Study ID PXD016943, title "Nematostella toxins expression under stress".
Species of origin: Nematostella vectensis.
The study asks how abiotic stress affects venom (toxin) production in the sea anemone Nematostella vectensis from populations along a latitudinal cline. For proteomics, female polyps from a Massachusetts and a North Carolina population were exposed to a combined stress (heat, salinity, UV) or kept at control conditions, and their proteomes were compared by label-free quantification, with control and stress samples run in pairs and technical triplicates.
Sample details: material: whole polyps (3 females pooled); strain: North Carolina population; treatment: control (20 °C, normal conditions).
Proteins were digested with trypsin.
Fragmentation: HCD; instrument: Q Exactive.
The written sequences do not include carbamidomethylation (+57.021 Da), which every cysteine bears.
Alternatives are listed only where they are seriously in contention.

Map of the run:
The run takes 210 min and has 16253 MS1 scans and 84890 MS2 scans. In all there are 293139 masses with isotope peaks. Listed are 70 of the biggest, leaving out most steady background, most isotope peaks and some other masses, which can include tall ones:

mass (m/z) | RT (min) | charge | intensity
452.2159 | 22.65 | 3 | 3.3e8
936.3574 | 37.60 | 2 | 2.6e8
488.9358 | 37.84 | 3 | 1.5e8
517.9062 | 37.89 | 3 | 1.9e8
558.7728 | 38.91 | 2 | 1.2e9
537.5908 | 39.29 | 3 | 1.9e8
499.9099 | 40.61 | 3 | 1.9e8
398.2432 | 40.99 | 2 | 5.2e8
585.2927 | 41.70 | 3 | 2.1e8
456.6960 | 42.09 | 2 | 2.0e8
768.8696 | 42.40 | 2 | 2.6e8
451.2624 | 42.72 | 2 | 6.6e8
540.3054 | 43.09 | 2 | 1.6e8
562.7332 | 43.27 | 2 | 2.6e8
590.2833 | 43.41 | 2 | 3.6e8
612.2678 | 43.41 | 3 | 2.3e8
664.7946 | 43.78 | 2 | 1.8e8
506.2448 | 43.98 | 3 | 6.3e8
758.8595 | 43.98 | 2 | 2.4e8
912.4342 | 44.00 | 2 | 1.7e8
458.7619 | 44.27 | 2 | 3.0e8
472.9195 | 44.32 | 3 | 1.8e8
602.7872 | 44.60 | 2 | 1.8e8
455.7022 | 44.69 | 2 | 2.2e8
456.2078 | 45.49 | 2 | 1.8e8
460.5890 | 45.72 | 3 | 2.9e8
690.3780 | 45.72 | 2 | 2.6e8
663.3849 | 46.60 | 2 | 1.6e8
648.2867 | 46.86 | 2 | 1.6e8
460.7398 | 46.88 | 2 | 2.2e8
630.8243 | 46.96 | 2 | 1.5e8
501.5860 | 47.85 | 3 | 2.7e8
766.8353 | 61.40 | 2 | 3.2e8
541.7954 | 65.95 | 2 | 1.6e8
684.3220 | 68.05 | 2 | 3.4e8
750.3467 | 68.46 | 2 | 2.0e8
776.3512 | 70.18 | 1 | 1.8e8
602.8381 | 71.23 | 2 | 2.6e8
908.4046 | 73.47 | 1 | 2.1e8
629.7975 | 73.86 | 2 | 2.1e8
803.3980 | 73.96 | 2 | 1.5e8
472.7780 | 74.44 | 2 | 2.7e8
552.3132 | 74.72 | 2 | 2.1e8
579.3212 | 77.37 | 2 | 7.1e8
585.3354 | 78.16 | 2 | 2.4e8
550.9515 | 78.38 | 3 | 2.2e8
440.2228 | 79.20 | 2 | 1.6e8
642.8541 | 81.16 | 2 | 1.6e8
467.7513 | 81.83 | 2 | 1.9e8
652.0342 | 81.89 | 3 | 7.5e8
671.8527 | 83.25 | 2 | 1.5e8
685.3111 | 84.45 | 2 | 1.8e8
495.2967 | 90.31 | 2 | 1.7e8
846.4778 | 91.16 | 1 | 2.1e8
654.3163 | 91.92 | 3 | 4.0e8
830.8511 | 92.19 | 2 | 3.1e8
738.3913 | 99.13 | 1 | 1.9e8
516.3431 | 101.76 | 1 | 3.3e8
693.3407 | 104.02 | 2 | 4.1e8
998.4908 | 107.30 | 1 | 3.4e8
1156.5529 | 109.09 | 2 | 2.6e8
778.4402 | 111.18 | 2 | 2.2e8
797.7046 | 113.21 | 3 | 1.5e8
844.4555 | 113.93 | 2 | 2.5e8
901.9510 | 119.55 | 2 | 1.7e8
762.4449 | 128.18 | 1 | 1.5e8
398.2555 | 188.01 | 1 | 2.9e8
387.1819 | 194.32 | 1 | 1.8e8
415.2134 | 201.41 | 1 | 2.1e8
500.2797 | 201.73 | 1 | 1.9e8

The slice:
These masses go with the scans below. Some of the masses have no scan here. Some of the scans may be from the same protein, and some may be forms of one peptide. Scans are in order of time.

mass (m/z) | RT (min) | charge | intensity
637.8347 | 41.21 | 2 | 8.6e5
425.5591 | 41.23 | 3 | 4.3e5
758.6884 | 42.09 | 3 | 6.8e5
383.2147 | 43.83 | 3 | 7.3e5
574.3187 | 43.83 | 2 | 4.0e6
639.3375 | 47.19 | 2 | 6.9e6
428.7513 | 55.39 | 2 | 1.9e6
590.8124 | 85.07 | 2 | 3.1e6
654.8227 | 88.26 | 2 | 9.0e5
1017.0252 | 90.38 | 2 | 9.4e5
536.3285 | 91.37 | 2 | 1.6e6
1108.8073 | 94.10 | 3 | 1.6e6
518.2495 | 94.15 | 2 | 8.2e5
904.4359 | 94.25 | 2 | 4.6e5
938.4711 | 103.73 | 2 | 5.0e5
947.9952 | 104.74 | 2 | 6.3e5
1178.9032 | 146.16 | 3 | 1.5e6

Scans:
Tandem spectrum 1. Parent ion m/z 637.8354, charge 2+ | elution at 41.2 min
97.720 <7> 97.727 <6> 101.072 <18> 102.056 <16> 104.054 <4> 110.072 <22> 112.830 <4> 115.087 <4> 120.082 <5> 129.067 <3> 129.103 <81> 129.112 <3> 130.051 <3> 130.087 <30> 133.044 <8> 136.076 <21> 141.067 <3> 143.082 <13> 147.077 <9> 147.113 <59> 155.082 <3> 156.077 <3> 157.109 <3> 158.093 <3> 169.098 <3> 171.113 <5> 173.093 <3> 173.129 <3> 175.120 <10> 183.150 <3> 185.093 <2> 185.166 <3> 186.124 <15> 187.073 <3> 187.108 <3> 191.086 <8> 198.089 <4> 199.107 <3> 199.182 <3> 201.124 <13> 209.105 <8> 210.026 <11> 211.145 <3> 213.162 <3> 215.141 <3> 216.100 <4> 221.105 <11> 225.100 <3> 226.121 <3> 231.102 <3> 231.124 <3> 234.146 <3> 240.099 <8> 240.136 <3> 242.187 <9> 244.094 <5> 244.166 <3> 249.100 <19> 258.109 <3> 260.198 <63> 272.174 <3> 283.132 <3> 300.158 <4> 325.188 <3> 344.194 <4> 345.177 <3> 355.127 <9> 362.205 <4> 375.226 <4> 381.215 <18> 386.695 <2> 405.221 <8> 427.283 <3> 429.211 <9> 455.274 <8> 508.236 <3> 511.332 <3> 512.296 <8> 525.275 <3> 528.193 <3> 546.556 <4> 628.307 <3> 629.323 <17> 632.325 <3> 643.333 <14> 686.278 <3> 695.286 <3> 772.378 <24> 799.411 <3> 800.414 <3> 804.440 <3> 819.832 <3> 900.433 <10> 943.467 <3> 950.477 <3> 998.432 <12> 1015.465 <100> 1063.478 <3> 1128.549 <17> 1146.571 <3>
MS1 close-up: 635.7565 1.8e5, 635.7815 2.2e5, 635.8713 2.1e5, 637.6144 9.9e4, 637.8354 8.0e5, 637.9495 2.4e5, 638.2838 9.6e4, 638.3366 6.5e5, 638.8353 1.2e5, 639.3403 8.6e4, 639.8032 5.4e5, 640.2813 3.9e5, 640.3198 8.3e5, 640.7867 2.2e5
Plausible peptides:
- RANLGMEQDIK (0.99)
Protein: Uncharacterized protein (NEMVEDRAFT_v1g170524, A7SGX2)
Peaks accounted for: 101.07 = Q immonium, 102.06 = E immonium, 104.05 = M immonium, 129.10 = y1-H2O, 129.11 = a1, 130.09 = y1-NH3, 147.11 = y1, 171.11 = int LG, 216.10 = int QD-CO, 240.10 = int EQ-H2O, 242.19 = y2-H2O, 244.09 = int QD, 258.11 = int EQ, 260.20 = y2, 375.23 = y3, 386.70 = b7++, 455.27 = b4, 508.24 = b9++, 512.30 = b5, 629.32 = precursor-NH3++, 632.33 = y5, 643.33 = b6, 772.38 = b7, 900.43 = b8, 998.43 = b9-NH3, 1015.47 = b9, 1128.55 = b10

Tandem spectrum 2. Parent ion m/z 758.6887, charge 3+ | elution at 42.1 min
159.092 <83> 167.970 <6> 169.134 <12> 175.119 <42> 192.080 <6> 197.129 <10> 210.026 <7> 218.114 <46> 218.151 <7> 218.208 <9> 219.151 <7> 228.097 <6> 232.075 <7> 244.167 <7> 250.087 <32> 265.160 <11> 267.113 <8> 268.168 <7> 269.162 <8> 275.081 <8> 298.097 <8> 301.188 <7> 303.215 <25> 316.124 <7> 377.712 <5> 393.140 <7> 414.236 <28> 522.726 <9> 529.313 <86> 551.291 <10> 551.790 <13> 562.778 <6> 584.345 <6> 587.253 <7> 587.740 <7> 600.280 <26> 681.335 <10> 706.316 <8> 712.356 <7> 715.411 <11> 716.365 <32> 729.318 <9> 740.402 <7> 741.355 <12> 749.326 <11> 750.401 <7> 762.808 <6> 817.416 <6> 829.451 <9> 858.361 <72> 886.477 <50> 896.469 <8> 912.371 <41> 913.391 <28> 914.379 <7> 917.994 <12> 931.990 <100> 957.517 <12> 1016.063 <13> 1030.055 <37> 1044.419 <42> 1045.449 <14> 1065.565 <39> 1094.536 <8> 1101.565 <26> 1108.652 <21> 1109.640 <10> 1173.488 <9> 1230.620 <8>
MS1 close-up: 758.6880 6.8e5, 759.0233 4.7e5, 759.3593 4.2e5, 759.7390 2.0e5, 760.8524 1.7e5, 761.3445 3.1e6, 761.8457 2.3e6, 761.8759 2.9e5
Plausible peptides:
- RQEADEEWEGSAGNSVPEKR (0.99)
Protein: Uncharacterized protein (NEMVEDRAFT_v1g231967, A7RLK5)
Peaks accounted for: 159.09 = W immonium, 169.13 = int VP-CO, 175.12 = y1, 197.13 = int VP, 265.16 = y4++, 303.22 = y2, 522.73 = b8++, 529.31 = y4, 551.29 = y11++, 551.79 = y11++ isotope, 587.25 = b9++, 600.28 = b5, 715.41 = y6, 729.32 = b6, 829.45 = y7, 858.36 = b7, 886.48 = y8, 913.39 = b17-NH3++, 957.52 = y9, 1101.57 = y11, 1173.49 = b9, 1230.62 = y12

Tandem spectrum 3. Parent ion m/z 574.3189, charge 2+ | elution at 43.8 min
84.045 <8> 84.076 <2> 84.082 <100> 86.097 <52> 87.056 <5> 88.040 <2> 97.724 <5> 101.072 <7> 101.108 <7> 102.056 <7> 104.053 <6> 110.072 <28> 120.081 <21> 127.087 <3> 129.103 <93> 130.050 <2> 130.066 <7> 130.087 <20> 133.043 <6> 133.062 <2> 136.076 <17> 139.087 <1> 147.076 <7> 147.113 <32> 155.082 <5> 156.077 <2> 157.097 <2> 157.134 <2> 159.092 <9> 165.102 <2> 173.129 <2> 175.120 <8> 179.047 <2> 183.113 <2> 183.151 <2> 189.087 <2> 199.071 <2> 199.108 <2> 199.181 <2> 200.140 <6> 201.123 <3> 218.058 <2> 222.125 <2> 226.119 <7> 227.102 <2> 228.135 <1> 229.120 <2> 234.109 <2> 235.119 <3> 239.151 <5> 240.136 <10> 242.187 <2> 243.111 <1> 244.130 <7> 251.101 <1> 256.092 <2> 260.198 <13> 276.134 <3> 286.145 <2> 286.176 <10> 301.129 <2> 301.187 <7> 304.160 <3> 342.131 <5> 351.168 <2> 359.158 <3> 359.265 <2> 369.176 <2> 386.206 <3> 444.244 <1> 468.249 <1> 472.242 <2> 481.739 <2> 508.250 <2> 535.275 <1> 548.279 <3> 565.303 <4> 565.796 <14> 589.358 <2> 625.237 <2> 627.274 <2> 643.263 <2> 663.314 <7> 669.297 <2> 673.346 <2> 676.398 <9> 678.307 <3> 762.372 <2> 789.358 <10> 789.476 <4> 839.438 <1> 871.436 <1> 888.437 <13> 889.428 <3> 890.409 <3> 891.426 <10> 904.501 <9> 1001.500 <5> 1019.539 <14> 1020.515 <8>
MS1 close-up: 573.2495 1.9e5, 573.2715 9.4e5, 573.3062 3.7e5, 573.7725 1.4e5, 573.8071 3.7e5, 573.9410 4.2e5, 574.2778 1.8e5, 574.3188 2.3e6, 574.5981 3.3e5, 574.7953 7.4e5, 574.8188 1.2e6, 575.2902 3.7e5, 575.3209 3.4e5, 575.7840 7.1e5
Plausible peptides:
- KDDLSTEVIK (0.99)
Protein: Dihydrolipoyl dehydrogenase (NEMVEDRAFT_v1g177276, A7RFT6)
Peaks accounted for: 84.05 = E-H2O immonium, 84.08 = K-NH3 immonium, 86.10 = L/I immonium, 88.04 = D immonium, 101.11 = a1, 102.06 = E immonium, 129.10 = y1-H2O, 130.09 = y1-NH3, 147.11 = y1, 226.12 = b2-H2O, 227.10 = b2-NH3, 242.19 = y2-H2O, 244.13 = b2, 260.20 = y2, 286.18 = y5-H2O++, 342.13 = b3-NH3, 359.16 = b3, 359.27 = y3, 444.24 = y8-NH3++, 472.24 = b4, 565.30 = precursor-H2O++, 565.80 = precursor-NH3++, 589.36 = y5, 676.40 = y6, 789.36 = b7, 789.48 = y7, 888.44 = b8, 904.50 = y8, 1019.54 = y9

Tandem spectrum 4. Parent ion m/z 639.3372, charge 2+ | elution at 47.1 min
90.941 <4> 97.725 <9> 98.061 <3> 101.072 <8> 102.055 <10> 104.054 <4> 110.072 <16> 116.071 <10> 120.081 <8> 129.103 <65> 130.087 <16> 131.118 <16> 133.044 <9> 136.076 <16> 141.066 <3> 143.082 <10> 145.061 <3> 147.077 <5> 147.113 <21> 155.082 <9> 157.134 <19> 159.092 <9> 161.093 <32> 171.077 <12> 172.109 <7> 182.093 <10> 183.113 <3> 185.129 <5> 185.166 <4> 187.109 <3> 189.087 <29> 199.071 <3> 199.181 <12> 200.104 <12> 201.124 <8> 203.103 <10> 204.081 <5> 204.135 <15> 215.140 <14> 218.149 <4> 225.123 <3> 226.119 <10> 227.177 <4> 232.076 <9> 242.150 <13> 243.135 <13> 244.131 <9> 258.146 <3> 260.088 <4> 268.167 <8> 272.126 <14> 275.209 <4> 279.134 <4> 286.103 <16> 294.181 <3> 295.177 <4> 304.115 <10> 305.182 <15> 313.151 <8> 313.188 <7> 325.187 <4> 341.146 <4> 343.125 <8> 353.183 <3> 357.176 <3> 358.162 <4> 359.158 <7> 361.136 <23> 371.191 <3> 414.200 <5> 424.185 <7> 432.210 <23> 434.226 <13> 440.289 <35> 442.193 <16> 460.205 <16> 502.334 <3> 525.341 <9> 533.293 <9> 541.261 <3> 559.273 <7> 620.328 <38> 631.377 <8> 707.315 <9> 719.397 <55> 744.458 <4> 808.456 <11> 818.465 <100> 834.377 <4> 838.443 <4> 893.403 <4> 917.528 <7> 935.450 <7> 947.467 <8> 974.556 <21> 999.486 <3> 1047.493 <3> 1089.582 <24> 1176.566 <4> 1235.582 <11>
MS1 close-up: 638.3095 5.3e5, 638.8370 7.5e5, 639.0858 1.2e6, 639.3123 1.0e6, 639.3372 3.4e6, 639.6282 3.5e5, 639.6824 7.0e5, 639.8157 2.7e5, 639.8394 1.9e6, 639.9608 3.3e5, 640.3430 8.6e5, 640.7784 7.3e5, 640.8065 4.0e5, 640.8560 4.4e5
Plausible peptides:
- TSDGVVVSVESAK (0.99)
Protein: Dihydrolipoyl dehydrogenase (NEMVEDRAFT_v1g177276, A7RFT6)
Peaks accounted for: 102.06 = E immonium, 129.10 = y1-H2O, 130.09 = y1-NH3, 147.11 = y1, 161.09 = a2, 171.08 = b2-H2O, 187.11 = int VS, 189.09 = b2, 201.12 = y2-NH3, 218.15 = y2, 260.09 = int SDG, 272.13 = int DGV, 286.10 = b3-H2O, 304.12 = b3, 305.18 = y3, 343.13 = b4-H2O, 359.16 = int SDGV, 361.14 = b4, 371.19 = int DGVV, 432.21 = a5, 434.23 = y4, 442.19 = b5-H2O, 460.21 = b5, 533.29 = y5, 541.26 = b6-H2O, 559.27 = b6, 620.33 = y6, 719.40 = y7, 818.47 = y8, 917.53 = y9, 974.56 = y10, 1089.58 = y11

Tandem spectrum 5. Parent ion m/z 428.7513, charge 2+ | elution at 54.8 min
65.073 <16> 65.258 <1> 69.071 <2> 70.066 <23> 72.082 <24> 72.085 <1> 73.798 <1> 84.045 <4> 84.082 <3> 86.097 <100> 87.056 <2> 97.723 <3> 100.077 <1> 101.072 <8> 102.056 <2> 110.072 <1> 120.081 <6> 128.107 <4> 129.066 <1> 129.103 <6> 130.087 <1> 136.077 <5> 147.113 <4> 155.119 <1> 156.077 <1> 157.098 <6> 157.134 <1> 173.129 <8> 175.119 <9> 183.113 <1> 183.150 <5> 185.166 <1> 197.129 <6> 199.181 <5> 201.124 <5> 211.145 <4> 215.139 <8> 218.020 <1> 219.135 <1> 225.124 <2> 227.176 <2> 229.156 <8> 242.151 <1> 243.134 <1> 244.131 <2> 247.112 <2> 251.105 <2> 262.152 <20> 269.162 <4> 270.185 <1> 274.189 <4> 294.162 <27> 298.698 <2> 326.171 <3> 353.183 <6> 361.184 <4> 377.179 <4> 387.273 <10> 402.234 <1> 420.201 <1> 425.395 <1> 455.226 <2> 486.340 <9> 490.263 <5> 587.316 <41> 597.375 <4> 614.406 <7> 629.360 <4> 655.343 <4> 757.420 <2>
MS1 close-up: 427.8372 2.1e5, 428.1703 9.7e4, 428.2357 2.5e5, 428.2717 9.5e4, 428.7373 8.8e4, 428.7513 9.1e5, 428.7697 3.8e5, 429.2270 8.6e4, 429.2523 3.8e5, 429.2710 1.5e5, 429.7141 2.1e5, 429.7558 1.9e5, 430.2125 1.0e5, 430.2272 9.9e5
Plausible peptides:
- VGIPLDSR (0.99)
Protein: Dihydrolipoyl dehydrogenase (NEMVEDRAFT_v1g177276, A7RFT6)
Peaks accounted for: 70.07 = P immonium, 72.08 = V immonium, 86.10 = L/I immonium, 129.10 = a2, 157.10 = b2, 175.12 = y1, 183.15 = int IP-CO, 211.15 = int IP, 262.15 = y2, 270.19 = b3, 294.16 = y5++, 326.17 = int PLD, 377.18 = y3, 490.26 = y4, 587.32 = y5, 757.42 = y7

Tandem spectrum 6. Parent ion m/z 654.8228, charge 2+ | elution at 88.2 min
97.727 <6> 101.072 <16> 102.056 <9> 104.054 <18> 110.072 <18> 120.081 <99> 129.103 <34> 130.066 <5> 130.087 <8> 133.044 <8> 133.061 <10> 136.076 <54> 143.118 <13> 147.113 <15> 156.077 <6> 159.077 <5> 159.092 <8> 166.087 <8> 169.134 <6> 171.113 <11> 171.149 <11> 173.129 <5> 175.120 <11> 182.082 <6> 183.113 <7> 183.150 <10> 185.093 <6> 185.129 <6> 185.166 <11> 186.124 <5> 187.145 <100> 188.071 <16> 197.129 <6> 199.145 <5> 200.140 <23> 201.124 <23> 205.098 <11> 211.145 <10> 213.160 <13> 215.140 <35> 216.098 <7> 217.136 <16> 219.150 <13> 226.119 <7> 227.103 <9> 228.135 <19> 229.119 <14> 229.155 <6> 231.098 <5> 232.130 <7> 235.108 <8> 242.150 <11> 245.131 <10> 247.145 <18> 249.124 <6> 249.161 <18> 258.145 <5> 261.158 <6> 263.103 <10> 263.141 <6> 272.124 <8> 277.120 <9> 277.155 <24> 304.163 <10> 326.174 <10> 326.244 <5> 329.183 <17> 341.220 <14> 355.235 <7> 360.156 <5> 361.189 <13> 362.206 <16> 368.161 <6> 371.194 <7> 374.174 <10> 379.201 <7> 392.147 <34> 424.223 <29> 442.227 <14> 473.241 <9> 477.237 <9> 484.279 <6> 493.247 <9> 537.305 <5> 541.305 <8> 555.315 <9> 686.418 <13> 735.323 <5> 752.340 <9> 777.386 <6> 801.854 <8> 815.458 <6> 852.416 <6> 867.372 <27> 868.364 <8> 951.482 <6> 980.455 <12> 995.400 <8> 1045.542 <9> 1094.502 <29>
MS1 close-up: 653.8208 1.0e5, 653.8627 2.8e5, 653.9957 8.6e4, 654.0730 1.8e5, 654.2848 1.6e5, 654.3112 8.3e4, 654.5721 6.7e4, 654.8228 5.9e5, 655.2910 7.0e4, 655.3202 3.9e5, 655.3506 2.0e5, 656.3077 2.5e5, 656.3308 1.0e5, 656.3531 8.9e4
Plausible peptides:
- TLNLDQMMSQK (0.99)
Protein: Dihydrolipoyl dehydrogenase (NEMVEDRAFT_v1g177276, A7RFT6)
Peaks accounted for: 101.07 = Q immonium, 104.05 = M immonium, 129.10 = y1-H2O, 130.09 = y1-NH3, 147.11 = y1, 187.15 = a2, 197.13 = b2-H2O, 215.14 = b2, 258.15 = y2-NH3, 329.18 = b3, 341.22 = int LNL, 362.21 = y3, 368.16 = y6-NH3++, 493.25 = y4, 735.32 = y6-NH3, 752.34 = y6, 867.37 = y7, 980.46 = y8, 1094.50 = y9

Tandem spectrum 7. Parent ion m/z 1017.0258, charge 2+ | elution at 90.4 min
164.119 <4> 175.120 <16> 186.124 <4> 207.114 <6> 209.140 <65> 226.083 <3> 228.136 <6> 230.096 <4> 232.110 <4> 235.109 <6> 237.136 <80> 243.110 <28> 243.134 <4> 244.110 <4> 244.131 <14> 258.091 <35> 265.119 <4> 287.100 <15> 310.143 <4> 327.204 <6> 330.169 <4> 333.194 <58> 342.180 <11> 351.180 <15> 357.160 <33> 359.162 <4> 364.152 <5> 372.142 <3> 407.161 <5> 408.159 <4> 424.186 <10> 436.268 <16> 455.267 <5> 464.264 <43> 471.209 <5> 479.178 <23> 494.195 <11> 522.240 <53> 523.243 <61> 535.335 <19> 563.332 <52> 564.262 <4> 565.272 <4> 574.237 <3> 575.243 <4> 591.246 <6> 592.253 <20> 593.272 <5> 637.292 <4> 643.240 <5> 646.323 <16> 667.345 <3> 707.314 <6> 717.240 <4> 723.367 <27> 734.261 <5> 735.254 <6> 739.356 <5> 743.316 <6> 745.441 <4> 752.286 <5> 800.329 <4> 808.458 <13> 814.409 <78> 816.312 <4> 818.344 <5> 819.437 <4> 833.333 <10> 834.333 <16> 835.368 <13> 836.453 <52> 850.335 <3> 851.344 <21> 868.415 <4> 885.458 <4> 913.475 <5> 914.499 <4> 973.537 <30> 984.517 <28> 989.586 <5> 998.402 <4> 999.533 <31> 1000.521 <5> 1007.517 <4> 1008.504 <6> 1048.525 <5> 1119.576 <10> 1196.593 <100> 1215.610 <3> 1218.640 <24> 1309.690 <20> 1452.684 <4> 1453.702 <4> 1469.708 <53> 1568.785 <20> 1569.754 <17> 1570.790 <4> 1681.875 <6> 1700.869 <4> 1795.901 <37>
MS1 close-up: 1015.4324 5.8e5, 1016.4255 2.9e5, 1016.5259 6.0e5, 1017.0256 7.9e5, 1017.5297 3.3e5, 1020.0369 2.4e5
Plausible peptides:
- HVNLVCLPDAVPAPTDGTR picked at isotope +1 (0.99)
Protein: Uncharacterized protein (NEMVEDRAFT_v1g170524, A7SGX2)
Peaks accounted for: 175.12 = y1, 209.14 = a2, 228.14 = int NL, 237.14 = b2, 327.20 = int VNL, 333.19 = y3, 351.18 = b3, 436.27 = a4, 464.26 = b4, 535.34 = a5, 563.33 = b5, 646.32 = y6, 723.37 = b6, 808.46 = a7, 814.41 = y8, 819.44 = b7-NH3, 836.45 = b7, 913.48 = y9, 984.52 = y10, 1007.52 = precursor-H2O++, 1048.53 = b9, 1119.58 = b10, 1196.59 = y12, 1218.64 = b11, 1309.69 = y13, 1452.68 = y14-NH3, 1469.71 = y14, 1568.79 = y15, 1681.88 = y16, 1795.90 = y17

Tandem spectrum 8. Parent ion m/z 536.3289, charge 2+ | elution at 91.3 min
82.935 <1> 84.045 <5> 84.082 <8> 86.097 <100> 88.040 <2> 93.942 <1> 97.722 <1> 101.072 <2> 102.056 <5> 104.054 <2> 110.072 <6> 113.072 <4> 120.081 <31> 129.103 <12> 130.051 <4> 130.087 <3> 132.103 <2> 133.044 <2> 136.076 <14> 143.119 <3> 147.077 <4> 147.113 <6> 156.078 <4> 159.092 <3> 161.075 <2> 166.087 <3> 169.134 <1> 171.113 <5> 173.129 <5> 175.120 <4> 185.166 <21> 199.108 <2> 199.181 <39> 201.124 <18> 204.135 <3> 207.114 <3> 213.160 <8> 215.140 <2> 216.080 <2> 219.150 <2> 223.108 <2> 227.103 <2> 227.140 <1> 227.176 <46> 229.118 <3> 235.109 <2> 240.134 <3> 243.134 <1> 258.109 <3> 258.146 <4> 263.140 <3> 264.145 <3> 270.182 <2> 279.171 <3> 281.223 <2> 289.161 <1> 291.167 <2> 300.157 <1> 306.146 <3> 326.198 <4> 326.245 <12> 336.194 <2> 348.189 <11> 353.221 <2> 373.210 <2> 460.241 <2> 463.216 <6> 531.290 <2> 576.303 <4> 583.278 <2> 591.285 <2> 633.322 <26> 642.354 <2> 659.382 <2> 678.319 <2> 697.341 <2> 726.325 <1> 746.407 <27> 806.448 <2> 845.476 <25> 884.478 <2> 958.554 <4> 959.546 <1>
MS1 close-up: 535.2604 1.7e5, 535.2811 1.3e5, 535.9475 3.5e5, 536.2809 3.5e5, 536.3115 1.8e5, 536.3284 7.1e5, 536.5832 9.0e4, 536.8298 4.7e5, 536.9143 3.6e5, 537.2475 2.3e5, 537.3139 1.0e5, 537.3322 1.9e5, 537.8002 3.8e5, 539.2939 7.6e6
Plausible peptides:
- ILVLGLDGSGK (0.99)
Protein: Uncharacterized protein (NEMVEDRAFT_v1g231967, A7RLK5)
Peaks accounted for: 84.08 = K-NH3 immonium, 86.10 = L/I immonium, 88.04 = D immonium, 129.10 = y1-H2O, 130.09 = y1-NH3, 143.12 = int LG-CO, 147.11 = y1, 171.11 = int LG, 185.17 = int LV-CO, 199.18 = a2, 201.12 = int LD-CO, 204.14 = y2, 213.16 = int LV, 223.11 = y5-H2O++, 227.18 = b2, 229.12 = int LD, 270.18 = int VLG, 291.17 = y3, 326.25 = b3, 348.19 = y4, 463.22 = y5, 576.30 = y6, 633.32 = y7, 746.41 = y8, 845.48 = y9, 958.55 = y10

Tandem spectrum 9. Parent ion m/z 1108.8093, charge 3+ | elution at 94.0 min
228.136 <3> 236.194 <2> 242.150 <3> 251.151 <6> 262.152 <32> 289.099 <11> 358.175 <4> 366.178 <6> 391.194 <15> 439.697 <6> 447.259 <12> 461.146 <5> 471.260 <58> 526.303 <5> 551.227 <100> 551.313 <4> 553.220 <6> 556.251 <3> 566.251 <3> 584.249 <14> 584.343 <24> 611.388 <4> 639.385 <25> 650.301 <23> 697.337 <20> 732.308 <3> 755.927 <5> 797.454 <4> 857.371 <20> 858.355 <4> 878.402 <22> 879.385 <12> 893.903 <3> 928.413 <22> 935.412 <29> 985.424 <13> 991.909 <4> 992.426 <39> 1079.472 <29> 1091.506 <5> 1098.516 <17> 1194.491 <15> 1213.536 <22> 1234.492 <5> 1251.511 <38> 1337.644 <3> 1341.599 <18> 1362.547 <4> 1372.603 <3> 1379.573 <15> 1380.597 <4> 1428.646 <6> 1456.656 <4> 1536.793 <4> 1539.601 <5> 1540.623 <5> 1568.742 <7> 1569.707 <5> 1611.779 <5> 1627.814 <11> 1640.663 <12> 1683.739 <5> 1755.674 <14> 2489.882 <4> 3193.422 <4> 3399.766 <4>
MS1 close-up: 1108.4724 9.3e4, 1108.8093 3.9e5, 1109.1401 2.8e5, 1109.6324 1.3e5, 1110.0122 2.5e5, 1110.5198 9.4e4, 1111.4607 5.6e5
Plausible peptides:
- IHDSMLCAGLDQGGIDTCQGDSGGPMVCESR picked at isotope +1 (0.99)
Protein: Uncharacterized protein (NEMVEDRAFT_v1g170524, A7SGX2)
Peaks accounted for: 228.14 = int GGI, 242.15 = int AGL, 251.15 = b2, 262.15 = y2, 289.10 = int CQ, 366.18 = b3, 391.19 = y3, 439.70 = y7++, 461.15 = int CQGD, 551.23 = y4, 584.25 = b5, 650.30 = y5, 697.34 = b6, 857.37 = b7, 878.40 = y7, 928.41 = b8, 935.41 = y8, 985.42 = b9, 991.91 = y19++, 992.43 = y9, 1079.47 = y10, 1098.52 = b10, 1194.49 = y11, 1213.54 = b11, 1234.49 = y12-NH3, 1251.51 = y12, 1341.60 = b12, 1362.55 = y13-NH3, 1379.57 = y13, 1380.60 = b13-H2O, 1539.60 = y14, 1568.74 = b15, 1640.66 = y15, 1683.74 = b16, 1755.67 = y16

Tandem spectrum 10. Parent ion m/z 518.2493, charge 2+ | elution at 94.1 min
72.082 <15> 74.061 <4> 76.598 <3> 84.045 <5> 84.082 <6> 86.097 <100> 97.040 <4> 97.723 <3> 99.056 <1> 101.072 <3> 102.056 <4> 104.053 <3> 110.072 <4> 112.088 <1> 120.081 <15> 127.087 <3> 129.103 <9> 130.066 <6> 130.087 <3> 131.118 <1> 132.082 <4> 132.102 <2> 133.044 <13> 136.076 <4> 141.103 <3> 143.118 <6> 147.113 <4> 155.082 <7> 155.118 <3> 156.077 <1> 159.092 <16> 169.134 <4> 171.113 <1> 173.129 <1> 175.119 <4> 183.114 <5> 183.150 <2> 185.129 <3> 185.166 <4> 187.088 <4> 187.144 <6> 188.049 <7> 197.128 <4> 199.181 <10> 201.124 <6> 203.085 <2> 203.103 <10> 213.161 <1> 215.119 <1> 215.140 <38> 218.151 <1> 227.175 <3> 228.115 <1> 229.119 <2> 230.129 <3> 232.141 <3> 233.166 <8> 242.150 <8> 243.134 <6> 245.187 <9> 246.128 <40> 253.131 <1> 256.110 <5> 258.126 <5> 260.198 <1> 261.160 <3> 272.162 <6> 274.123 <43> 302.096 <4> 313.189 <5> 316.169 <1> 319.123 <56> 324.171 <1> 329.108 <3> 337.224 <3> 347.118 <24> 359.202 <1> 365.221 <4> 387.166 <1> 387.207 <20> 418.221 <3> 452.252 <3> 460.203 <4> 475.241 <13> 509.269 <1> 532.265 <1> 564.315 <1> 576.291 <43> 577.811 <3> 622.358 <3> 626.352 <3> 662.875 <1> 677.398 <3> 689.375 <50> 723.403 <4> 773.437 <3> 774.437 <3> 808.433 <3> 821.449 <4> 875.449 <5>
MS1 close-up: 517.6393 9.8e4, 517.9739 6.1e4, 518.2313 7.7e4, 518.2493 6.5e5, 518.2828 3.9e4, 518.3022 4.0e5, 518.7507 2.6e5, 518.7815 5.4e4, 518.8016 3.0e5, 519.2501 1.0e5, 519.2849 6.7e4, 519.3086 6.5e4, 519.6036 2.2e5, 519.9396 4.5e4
Plausible peptides:
- CWITGWGR (0.50)
- CWLTGWGR (0.50)
Protein: Uncharacterized protein (NEMVEDRAFT_v1g170524, A7SGX2)
Peaks accounted for, assuming the first: 74.06 = T immonium, 86.10 = L/I immonium, 112.09 = R-NH3 immonium, 133.04 = a1, 159.09 = W immonium, 175.12 = y1, 187.14 = int IT-CO, 197.13 = int IT-H2O, 215.14 = int IT, 232.14 = y2, 272.16 = int ITG, 319.12 = a2, 329.11 = b2-H2O, 347.12 = b2, 418.22 = y3, 460.20 = b3, 475.24 = y4, 576.29 = y5, 689.38 = y6, 875.45 = y7

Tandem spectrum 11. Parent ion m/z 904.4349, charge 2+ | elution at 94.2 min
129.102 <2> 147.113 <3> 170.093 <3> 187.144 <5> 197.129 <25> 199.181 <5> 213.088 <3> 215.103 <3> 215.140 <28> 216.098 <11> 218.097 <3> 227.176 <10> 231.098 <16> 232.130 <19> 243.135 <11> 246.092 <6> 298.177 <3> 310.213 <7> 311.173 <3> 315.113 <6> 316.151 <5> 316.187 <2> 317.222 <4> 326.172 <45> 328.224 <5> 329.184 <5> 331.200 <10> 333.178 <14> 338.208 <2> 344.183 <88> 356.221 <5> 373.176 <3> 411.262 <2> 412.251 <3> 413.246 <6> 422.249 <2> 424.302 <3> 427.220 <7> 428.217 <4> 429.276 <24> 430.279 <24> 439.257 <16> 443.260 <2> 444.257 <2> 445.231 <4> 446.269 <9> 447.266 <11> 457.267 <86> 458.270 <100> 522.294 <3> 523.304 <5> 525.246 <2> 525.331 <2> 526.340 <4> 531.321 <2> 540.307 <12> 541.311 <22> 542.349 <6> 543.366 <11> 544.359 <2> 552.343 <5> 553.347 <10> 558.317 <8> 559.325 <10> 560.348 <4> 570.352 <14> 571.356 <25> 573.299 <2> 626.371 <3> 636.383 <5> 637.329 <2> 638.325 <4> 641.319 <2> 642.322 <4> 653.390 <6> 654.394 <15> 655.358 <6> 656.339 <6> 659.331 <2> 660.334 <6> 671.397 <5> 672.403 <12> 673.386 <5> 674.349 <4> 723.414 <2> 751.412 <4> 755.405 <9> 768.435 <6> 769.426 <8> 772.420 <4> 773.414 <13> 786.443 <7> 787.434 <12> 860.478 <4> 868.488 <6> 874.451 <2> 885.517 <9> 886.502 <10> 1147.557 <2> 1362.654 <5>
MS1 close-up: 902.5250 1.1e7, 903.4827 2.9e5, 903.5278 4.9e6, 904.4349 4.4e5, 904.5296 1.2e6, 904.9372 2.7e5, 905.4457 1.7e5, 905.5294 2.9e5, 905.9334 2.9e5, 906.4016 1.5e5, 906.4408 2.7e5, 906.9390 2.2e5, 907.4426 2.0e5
Plausible peptides:
- NMSLGGTCLNVGCIPSK (0.90)
Protein: Dihydrolipoyl dehydrogenase (NEMVEDRAFT_v1g177276, A7RFT6)
Peaks accounted for: 129.10 = y1-H2O, 147.11 = y1, 218.10 = a2, 246.09 = b2, 315.11 = b3-H2O, 331.20 = y3, 874.45 = y8, 1147.56 = y10, 1362.65 = y13

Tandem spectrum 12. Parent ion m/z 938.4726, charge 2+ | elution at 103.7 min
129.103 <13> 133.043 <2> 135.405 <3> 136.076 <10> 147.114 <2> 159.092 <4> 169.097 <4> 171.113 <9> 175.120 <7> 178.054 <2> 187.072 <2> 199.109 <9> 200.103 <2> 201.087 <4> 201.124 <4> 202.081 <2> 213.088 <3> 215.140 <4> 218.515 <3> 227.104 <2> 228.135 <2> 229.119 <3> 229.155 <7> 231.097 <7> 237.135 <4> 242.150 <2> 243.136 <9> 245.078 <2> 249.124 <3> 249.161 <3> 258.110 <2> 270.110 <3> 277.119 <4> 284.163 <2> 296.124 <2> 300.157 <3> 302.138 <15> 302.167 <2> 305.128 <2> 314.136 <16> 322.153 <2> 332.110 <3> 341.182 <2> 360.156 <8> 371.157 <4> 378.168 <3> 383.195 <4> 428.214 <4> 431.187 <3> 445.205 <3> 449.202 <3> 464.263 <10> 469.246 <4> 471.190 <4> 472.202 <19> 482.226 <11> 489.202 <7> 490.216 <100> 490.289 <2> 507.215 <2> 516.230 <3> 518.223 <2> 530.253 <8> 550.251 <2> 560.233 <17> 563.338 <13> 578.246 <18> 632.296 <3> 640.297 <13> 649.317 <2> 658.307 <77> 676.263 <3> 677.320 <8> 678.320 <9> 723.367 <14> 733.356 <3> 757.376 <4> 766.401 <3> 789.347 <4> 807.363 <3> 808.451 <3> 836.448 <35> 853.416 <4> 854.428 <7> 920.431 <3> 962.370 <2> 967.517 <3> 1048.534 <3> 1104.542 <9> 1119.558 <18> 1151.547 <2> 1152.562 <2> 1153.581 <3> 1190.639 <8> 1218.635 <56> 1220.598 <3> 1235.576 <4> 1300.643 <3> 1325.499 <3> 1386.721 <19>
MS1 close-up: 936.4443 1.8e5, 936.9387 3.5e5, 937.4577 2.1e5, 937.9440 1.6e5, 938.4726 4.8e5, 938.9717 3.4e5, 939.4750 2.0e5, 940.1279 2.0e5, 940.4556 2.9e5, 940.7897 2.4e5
Plausible peptides:
- HVNLVCLPDAVPAPTDGT (0.99)
Protein: Uncharacterized protein (NEMVEDRAFT_v1g170524, A7SGX2)
Peaks accounted for: 133.04 = C(cam) immonium, 169.10 = int PA, 171.11 = int AV, 187.07 = int DA, 199.11 = int PT, 213.09 = int PD, 228.14 = int NL, 237.14 = b2, 296.12 = int PTD-H2O, 314.14 = int PTD, 371.16 = int PTDG, 383.20 = int PDAV, 464.26 = b4, 472.20 = y5-H2O, 482.23 = int PAPTD, 490.22 = y5, 563.34 = b5, 640.30 = y7-H2O, 658.31 = y7, 723.37 = b6, 757.38 = y8, 808.45 = a7, 836.45 = b7, 1048.53 = b9, 1119.56 = b10, 1153.58 = y12, 1190.64 = a11, 1218.64 = b11, 1386.72 = b13

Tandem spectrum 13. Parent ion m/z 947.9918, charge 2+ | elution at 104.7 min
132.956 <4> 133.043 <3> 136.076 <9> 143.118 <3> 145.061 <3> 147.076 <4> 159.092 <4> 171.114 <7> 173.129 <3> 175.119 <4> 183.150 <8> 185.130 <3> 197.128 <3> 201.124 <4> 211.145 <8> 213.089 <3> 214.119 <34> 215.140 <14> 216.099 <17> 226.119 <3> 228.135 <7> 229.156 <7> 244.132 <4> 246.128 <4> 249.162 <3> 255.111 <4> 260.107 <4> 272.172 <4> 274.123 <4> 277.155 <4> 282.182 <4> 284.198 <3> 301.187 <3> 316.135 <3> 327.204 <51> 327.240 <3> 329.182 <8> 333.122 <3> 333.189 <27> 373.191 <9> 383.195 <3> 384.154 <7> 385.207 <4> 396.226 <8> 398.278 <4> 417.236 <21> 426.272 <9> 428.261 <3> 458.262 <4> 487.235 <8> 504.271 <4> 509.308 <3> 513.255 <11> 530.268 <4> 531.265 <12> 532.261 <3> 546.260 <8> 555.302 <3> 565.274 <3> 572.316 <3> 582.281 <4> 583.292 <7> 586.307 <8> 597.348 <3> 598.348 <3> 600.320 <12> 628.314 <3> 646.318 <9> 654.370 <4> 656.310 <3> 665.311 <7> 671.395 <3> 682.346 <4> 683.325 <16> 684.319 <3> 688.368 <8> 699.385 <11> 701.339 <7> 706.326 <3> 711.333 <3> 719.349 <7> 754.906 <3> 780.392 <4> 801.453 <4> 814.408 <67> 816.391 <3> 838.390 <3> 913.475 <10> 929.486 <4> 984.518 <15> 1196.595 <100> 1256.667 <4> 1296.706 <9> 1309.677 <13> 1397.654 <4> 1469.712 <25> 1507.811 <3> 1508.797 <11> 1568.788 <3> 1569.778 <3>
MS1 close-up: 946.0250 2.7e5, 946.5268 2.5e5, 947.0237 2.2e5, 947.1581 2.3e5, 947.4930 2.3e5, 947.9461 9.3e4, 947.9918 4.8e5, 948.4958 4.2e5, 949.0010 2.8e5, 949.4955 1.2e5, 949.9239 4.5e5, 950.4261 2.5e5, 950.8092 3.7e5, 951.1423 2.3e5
Plausible peptides:
- VNLVCLPDAVPAPTDGTR (0.99)
Protein: Uncharacterized protein (NEMVEDRAFT_v1g170524, A7SGX2)
Peaks accounted for: 133.04 = C(cam) immonium, 143.12 = int AV-CO, 171.11 = int AV, 175.12 = y1, 183.15 = int LP-CO, 197.13 = int VP, 211.15 = int LP, 213.09 = int PD, 214.12 = b2, 228.14 = int NL, 246.13 = int CL-CO, 260.11 = int VC, 274.12 = int CL, 327.20 = b3, 333.19 = y3, 373.19 = int LVC, 383.20 = int PDAV, 398.28 = a4, 426.27 = b4, 487.24 = int NLVC, 586.31 = b5, 646.32 = y6, 671.40 = a6, 699.39 = b6, 814.41 = y8, 913.48 = y9, 984.52 = y10, 1196.60 = y12, 1309.68 = y13, 1469.71 = y14, 1568.79 = y15, 1569.78 = y15 isotope

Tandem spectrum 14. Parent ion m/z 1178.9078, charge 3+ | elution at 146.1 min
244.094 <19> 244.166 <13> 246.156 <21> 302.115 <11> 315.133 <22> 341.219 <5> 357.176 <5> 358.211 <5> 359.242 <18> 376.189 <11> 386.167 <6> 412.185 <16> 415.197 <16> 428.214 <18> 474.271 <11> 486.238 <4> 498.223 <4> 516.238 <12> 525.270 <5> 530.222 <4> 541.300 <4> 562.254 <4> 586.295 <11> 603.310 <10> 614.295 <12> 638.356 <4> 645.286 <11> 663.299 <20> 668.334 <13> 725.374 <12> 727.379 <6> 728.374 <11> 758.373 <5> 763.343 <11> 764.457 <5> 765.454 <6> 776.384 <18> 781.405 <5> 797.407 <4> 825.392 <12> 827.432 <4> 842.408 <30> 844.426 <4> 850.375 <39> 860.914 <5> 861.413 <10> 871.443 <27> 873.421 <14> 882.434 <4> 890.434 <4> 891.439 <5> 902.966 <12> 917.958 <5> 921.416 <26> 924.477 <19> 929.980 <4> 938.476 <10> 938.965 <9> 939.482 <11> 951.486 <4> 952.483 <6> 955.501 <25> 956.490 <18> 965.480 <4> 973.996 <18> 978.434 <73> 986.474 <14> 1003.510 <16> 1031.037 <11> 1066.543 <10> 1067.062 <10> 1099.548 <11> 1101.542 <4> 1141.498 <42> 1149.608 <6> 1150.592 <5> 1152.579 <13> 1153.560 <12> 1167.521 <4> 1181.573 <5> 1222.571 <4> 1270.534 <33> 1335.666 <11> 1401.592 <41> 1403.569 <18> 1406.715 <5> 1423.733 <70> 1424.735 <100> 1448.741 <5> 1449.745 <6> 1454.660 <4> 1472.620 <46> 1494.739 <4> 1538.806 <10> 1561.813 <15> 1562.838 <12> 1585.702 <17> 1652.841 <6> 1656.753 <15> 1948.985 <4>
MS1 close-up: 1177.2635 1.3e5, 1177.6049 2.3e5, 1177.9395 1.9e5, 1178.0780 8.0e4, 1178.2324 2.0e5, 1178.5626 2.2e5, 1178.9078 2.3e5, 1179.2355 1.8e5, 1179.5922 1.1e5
Plausible peptides:
- LLGVHMICPGAGELINEAALAMEYGASCEDIAR picked at isotope +3 (0.99)
Protein: Dihydrolipoyl dehydrogenase (NEMVEDRAFT_v1g177276, A7RFT6)
Peaks accounted for: 244.09 = int NE, 246.16 = y2, 315.13 = int NEA, 341.22 = int LIN, 357.18 = int INE, 359.24 = y3, 386.17 = int NEAA, 412.19 = int PGAGE, 428.21 = int INEA, 474.27 = y4, 525.27 = int PGAGEL, 562.25 = y10-H2O++, 586.30 = y5-NH3, 603.31 = y5, 668.33 = b13++, 763.34 = y6, 764.46 = b7, 765.45 = b7 isotope, 781.41 = b15++, 850.38 = y7, 902.97 = b17++, 921.42 = y8, 924.48 = b8, 929.98 = b18-NH3++, 938.48 = b18++, 965.48 = b19-NH3++, 974.00 = b19++, 978.43 = y9, 1003.51 = b9-H2O, 1141.50 = y10, 1149.61 = b11, 1270.53 = y11, 1335.67 = b13, 1401.59 = y12, 1448.74 = b14, 1449.75 = b14 isotope, 1472.62 = y13, 1561.81 = b15, 1585.70 = y14, 1656.75 = y15

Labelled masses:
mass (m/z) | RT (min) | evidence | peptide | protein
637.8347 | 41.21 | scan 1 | RANLGMEQDIK | Uncharacterized protein (A7SGX2)
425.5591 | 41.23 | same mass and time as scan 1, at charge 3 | RANLGMEQDIK | Uncharacterized protein (A7SGX2)
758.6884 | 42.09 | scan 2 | RQEADEEWEGSAGNSVPEKR | Uncharacterized protein (A7RLK5)
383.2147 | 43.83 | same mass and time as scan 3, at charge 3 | KDDLSTEVIK | Dihydrolipoyl dehydrogenase (A7RFT6)
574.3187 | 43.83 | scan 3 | KDDLSTEVIK | Dihydrolipoyl dehydrogenase (A7RFT6)
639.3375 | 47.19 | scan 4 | TSDGVVVSVESAK | Dihydrolipoyl dehydrogenase (A7RFT6)
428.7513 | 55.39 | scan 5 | VGIPLDSR | Dihydrolipoyl dehydrogenase (A7RFT6)
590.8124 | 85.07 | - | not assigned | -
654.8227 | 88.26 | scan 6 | TLNLDQMMSQK | Dihydrolipoyl dehydrogenase (A7RFT6)
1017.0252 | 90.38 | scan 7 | HVNLVCLPDAVPAPTDGTR picked at isotope +1 | Uncharacterized protein (A7SGX2)
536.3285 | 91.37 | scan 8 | ILVLGLDGSGK | Uncharacterized protein (A7RLK5)
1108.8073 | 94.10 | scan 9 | IHDSMLCAGLDQGGIDTCQGDSGGPMVCESR picked at isotope +1 | Uncharacterized protein (A7SGX2)
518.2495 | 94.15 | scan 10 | CWITGWGR (I or L uncertain) | Uncharacterized protein (A7SGX2)
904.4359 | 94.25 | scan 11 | NMSLGGTCLNVGCIPSK | Dihydrolipoyl dehydrogenase (A7RFT6)
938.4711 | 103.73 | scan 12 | HVNLVCLPDAVPAPTDGT | Uncharacterized protein (A7SGX2)
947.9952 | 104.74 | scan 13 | VNLVCLPDAVPAPTDGTR | Uncharacterized protein (A7SGX2)
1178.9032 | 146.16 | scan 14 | LLGVHMICPGAGELINEAALAMEYGASCEDIAR picked at isotope +3 | Dihydrolipoyl dehydrogenase (A7RFT6)

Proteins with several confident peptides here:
- Scans 1, 7, 9, 10, 12 and 13: 6 peptides of Uncharacterized protein (NEMVEDRAFT_v1g170524, A7SGX2). These scans cover residues 126-136, 170-196 and 228-258 of its 299 residues.
- Scans 2 and 8: 2 peptides of Uncharacterized protein (NEMVEDRAFT_v1g231967, A7RLK5). These scans cover residues 38-68 of its 113 residues.
- Scans 3, 4, 5, 6, 11 and 14: 6 peptides of Dihydrolipoyl dehydrogenase (NEMVEDRAFT_v1g177276, A7RFT6). These scans cover residues 75-91, 119-129, 168-177, 286-298, 329-336 and 452-484 of its 511 residues.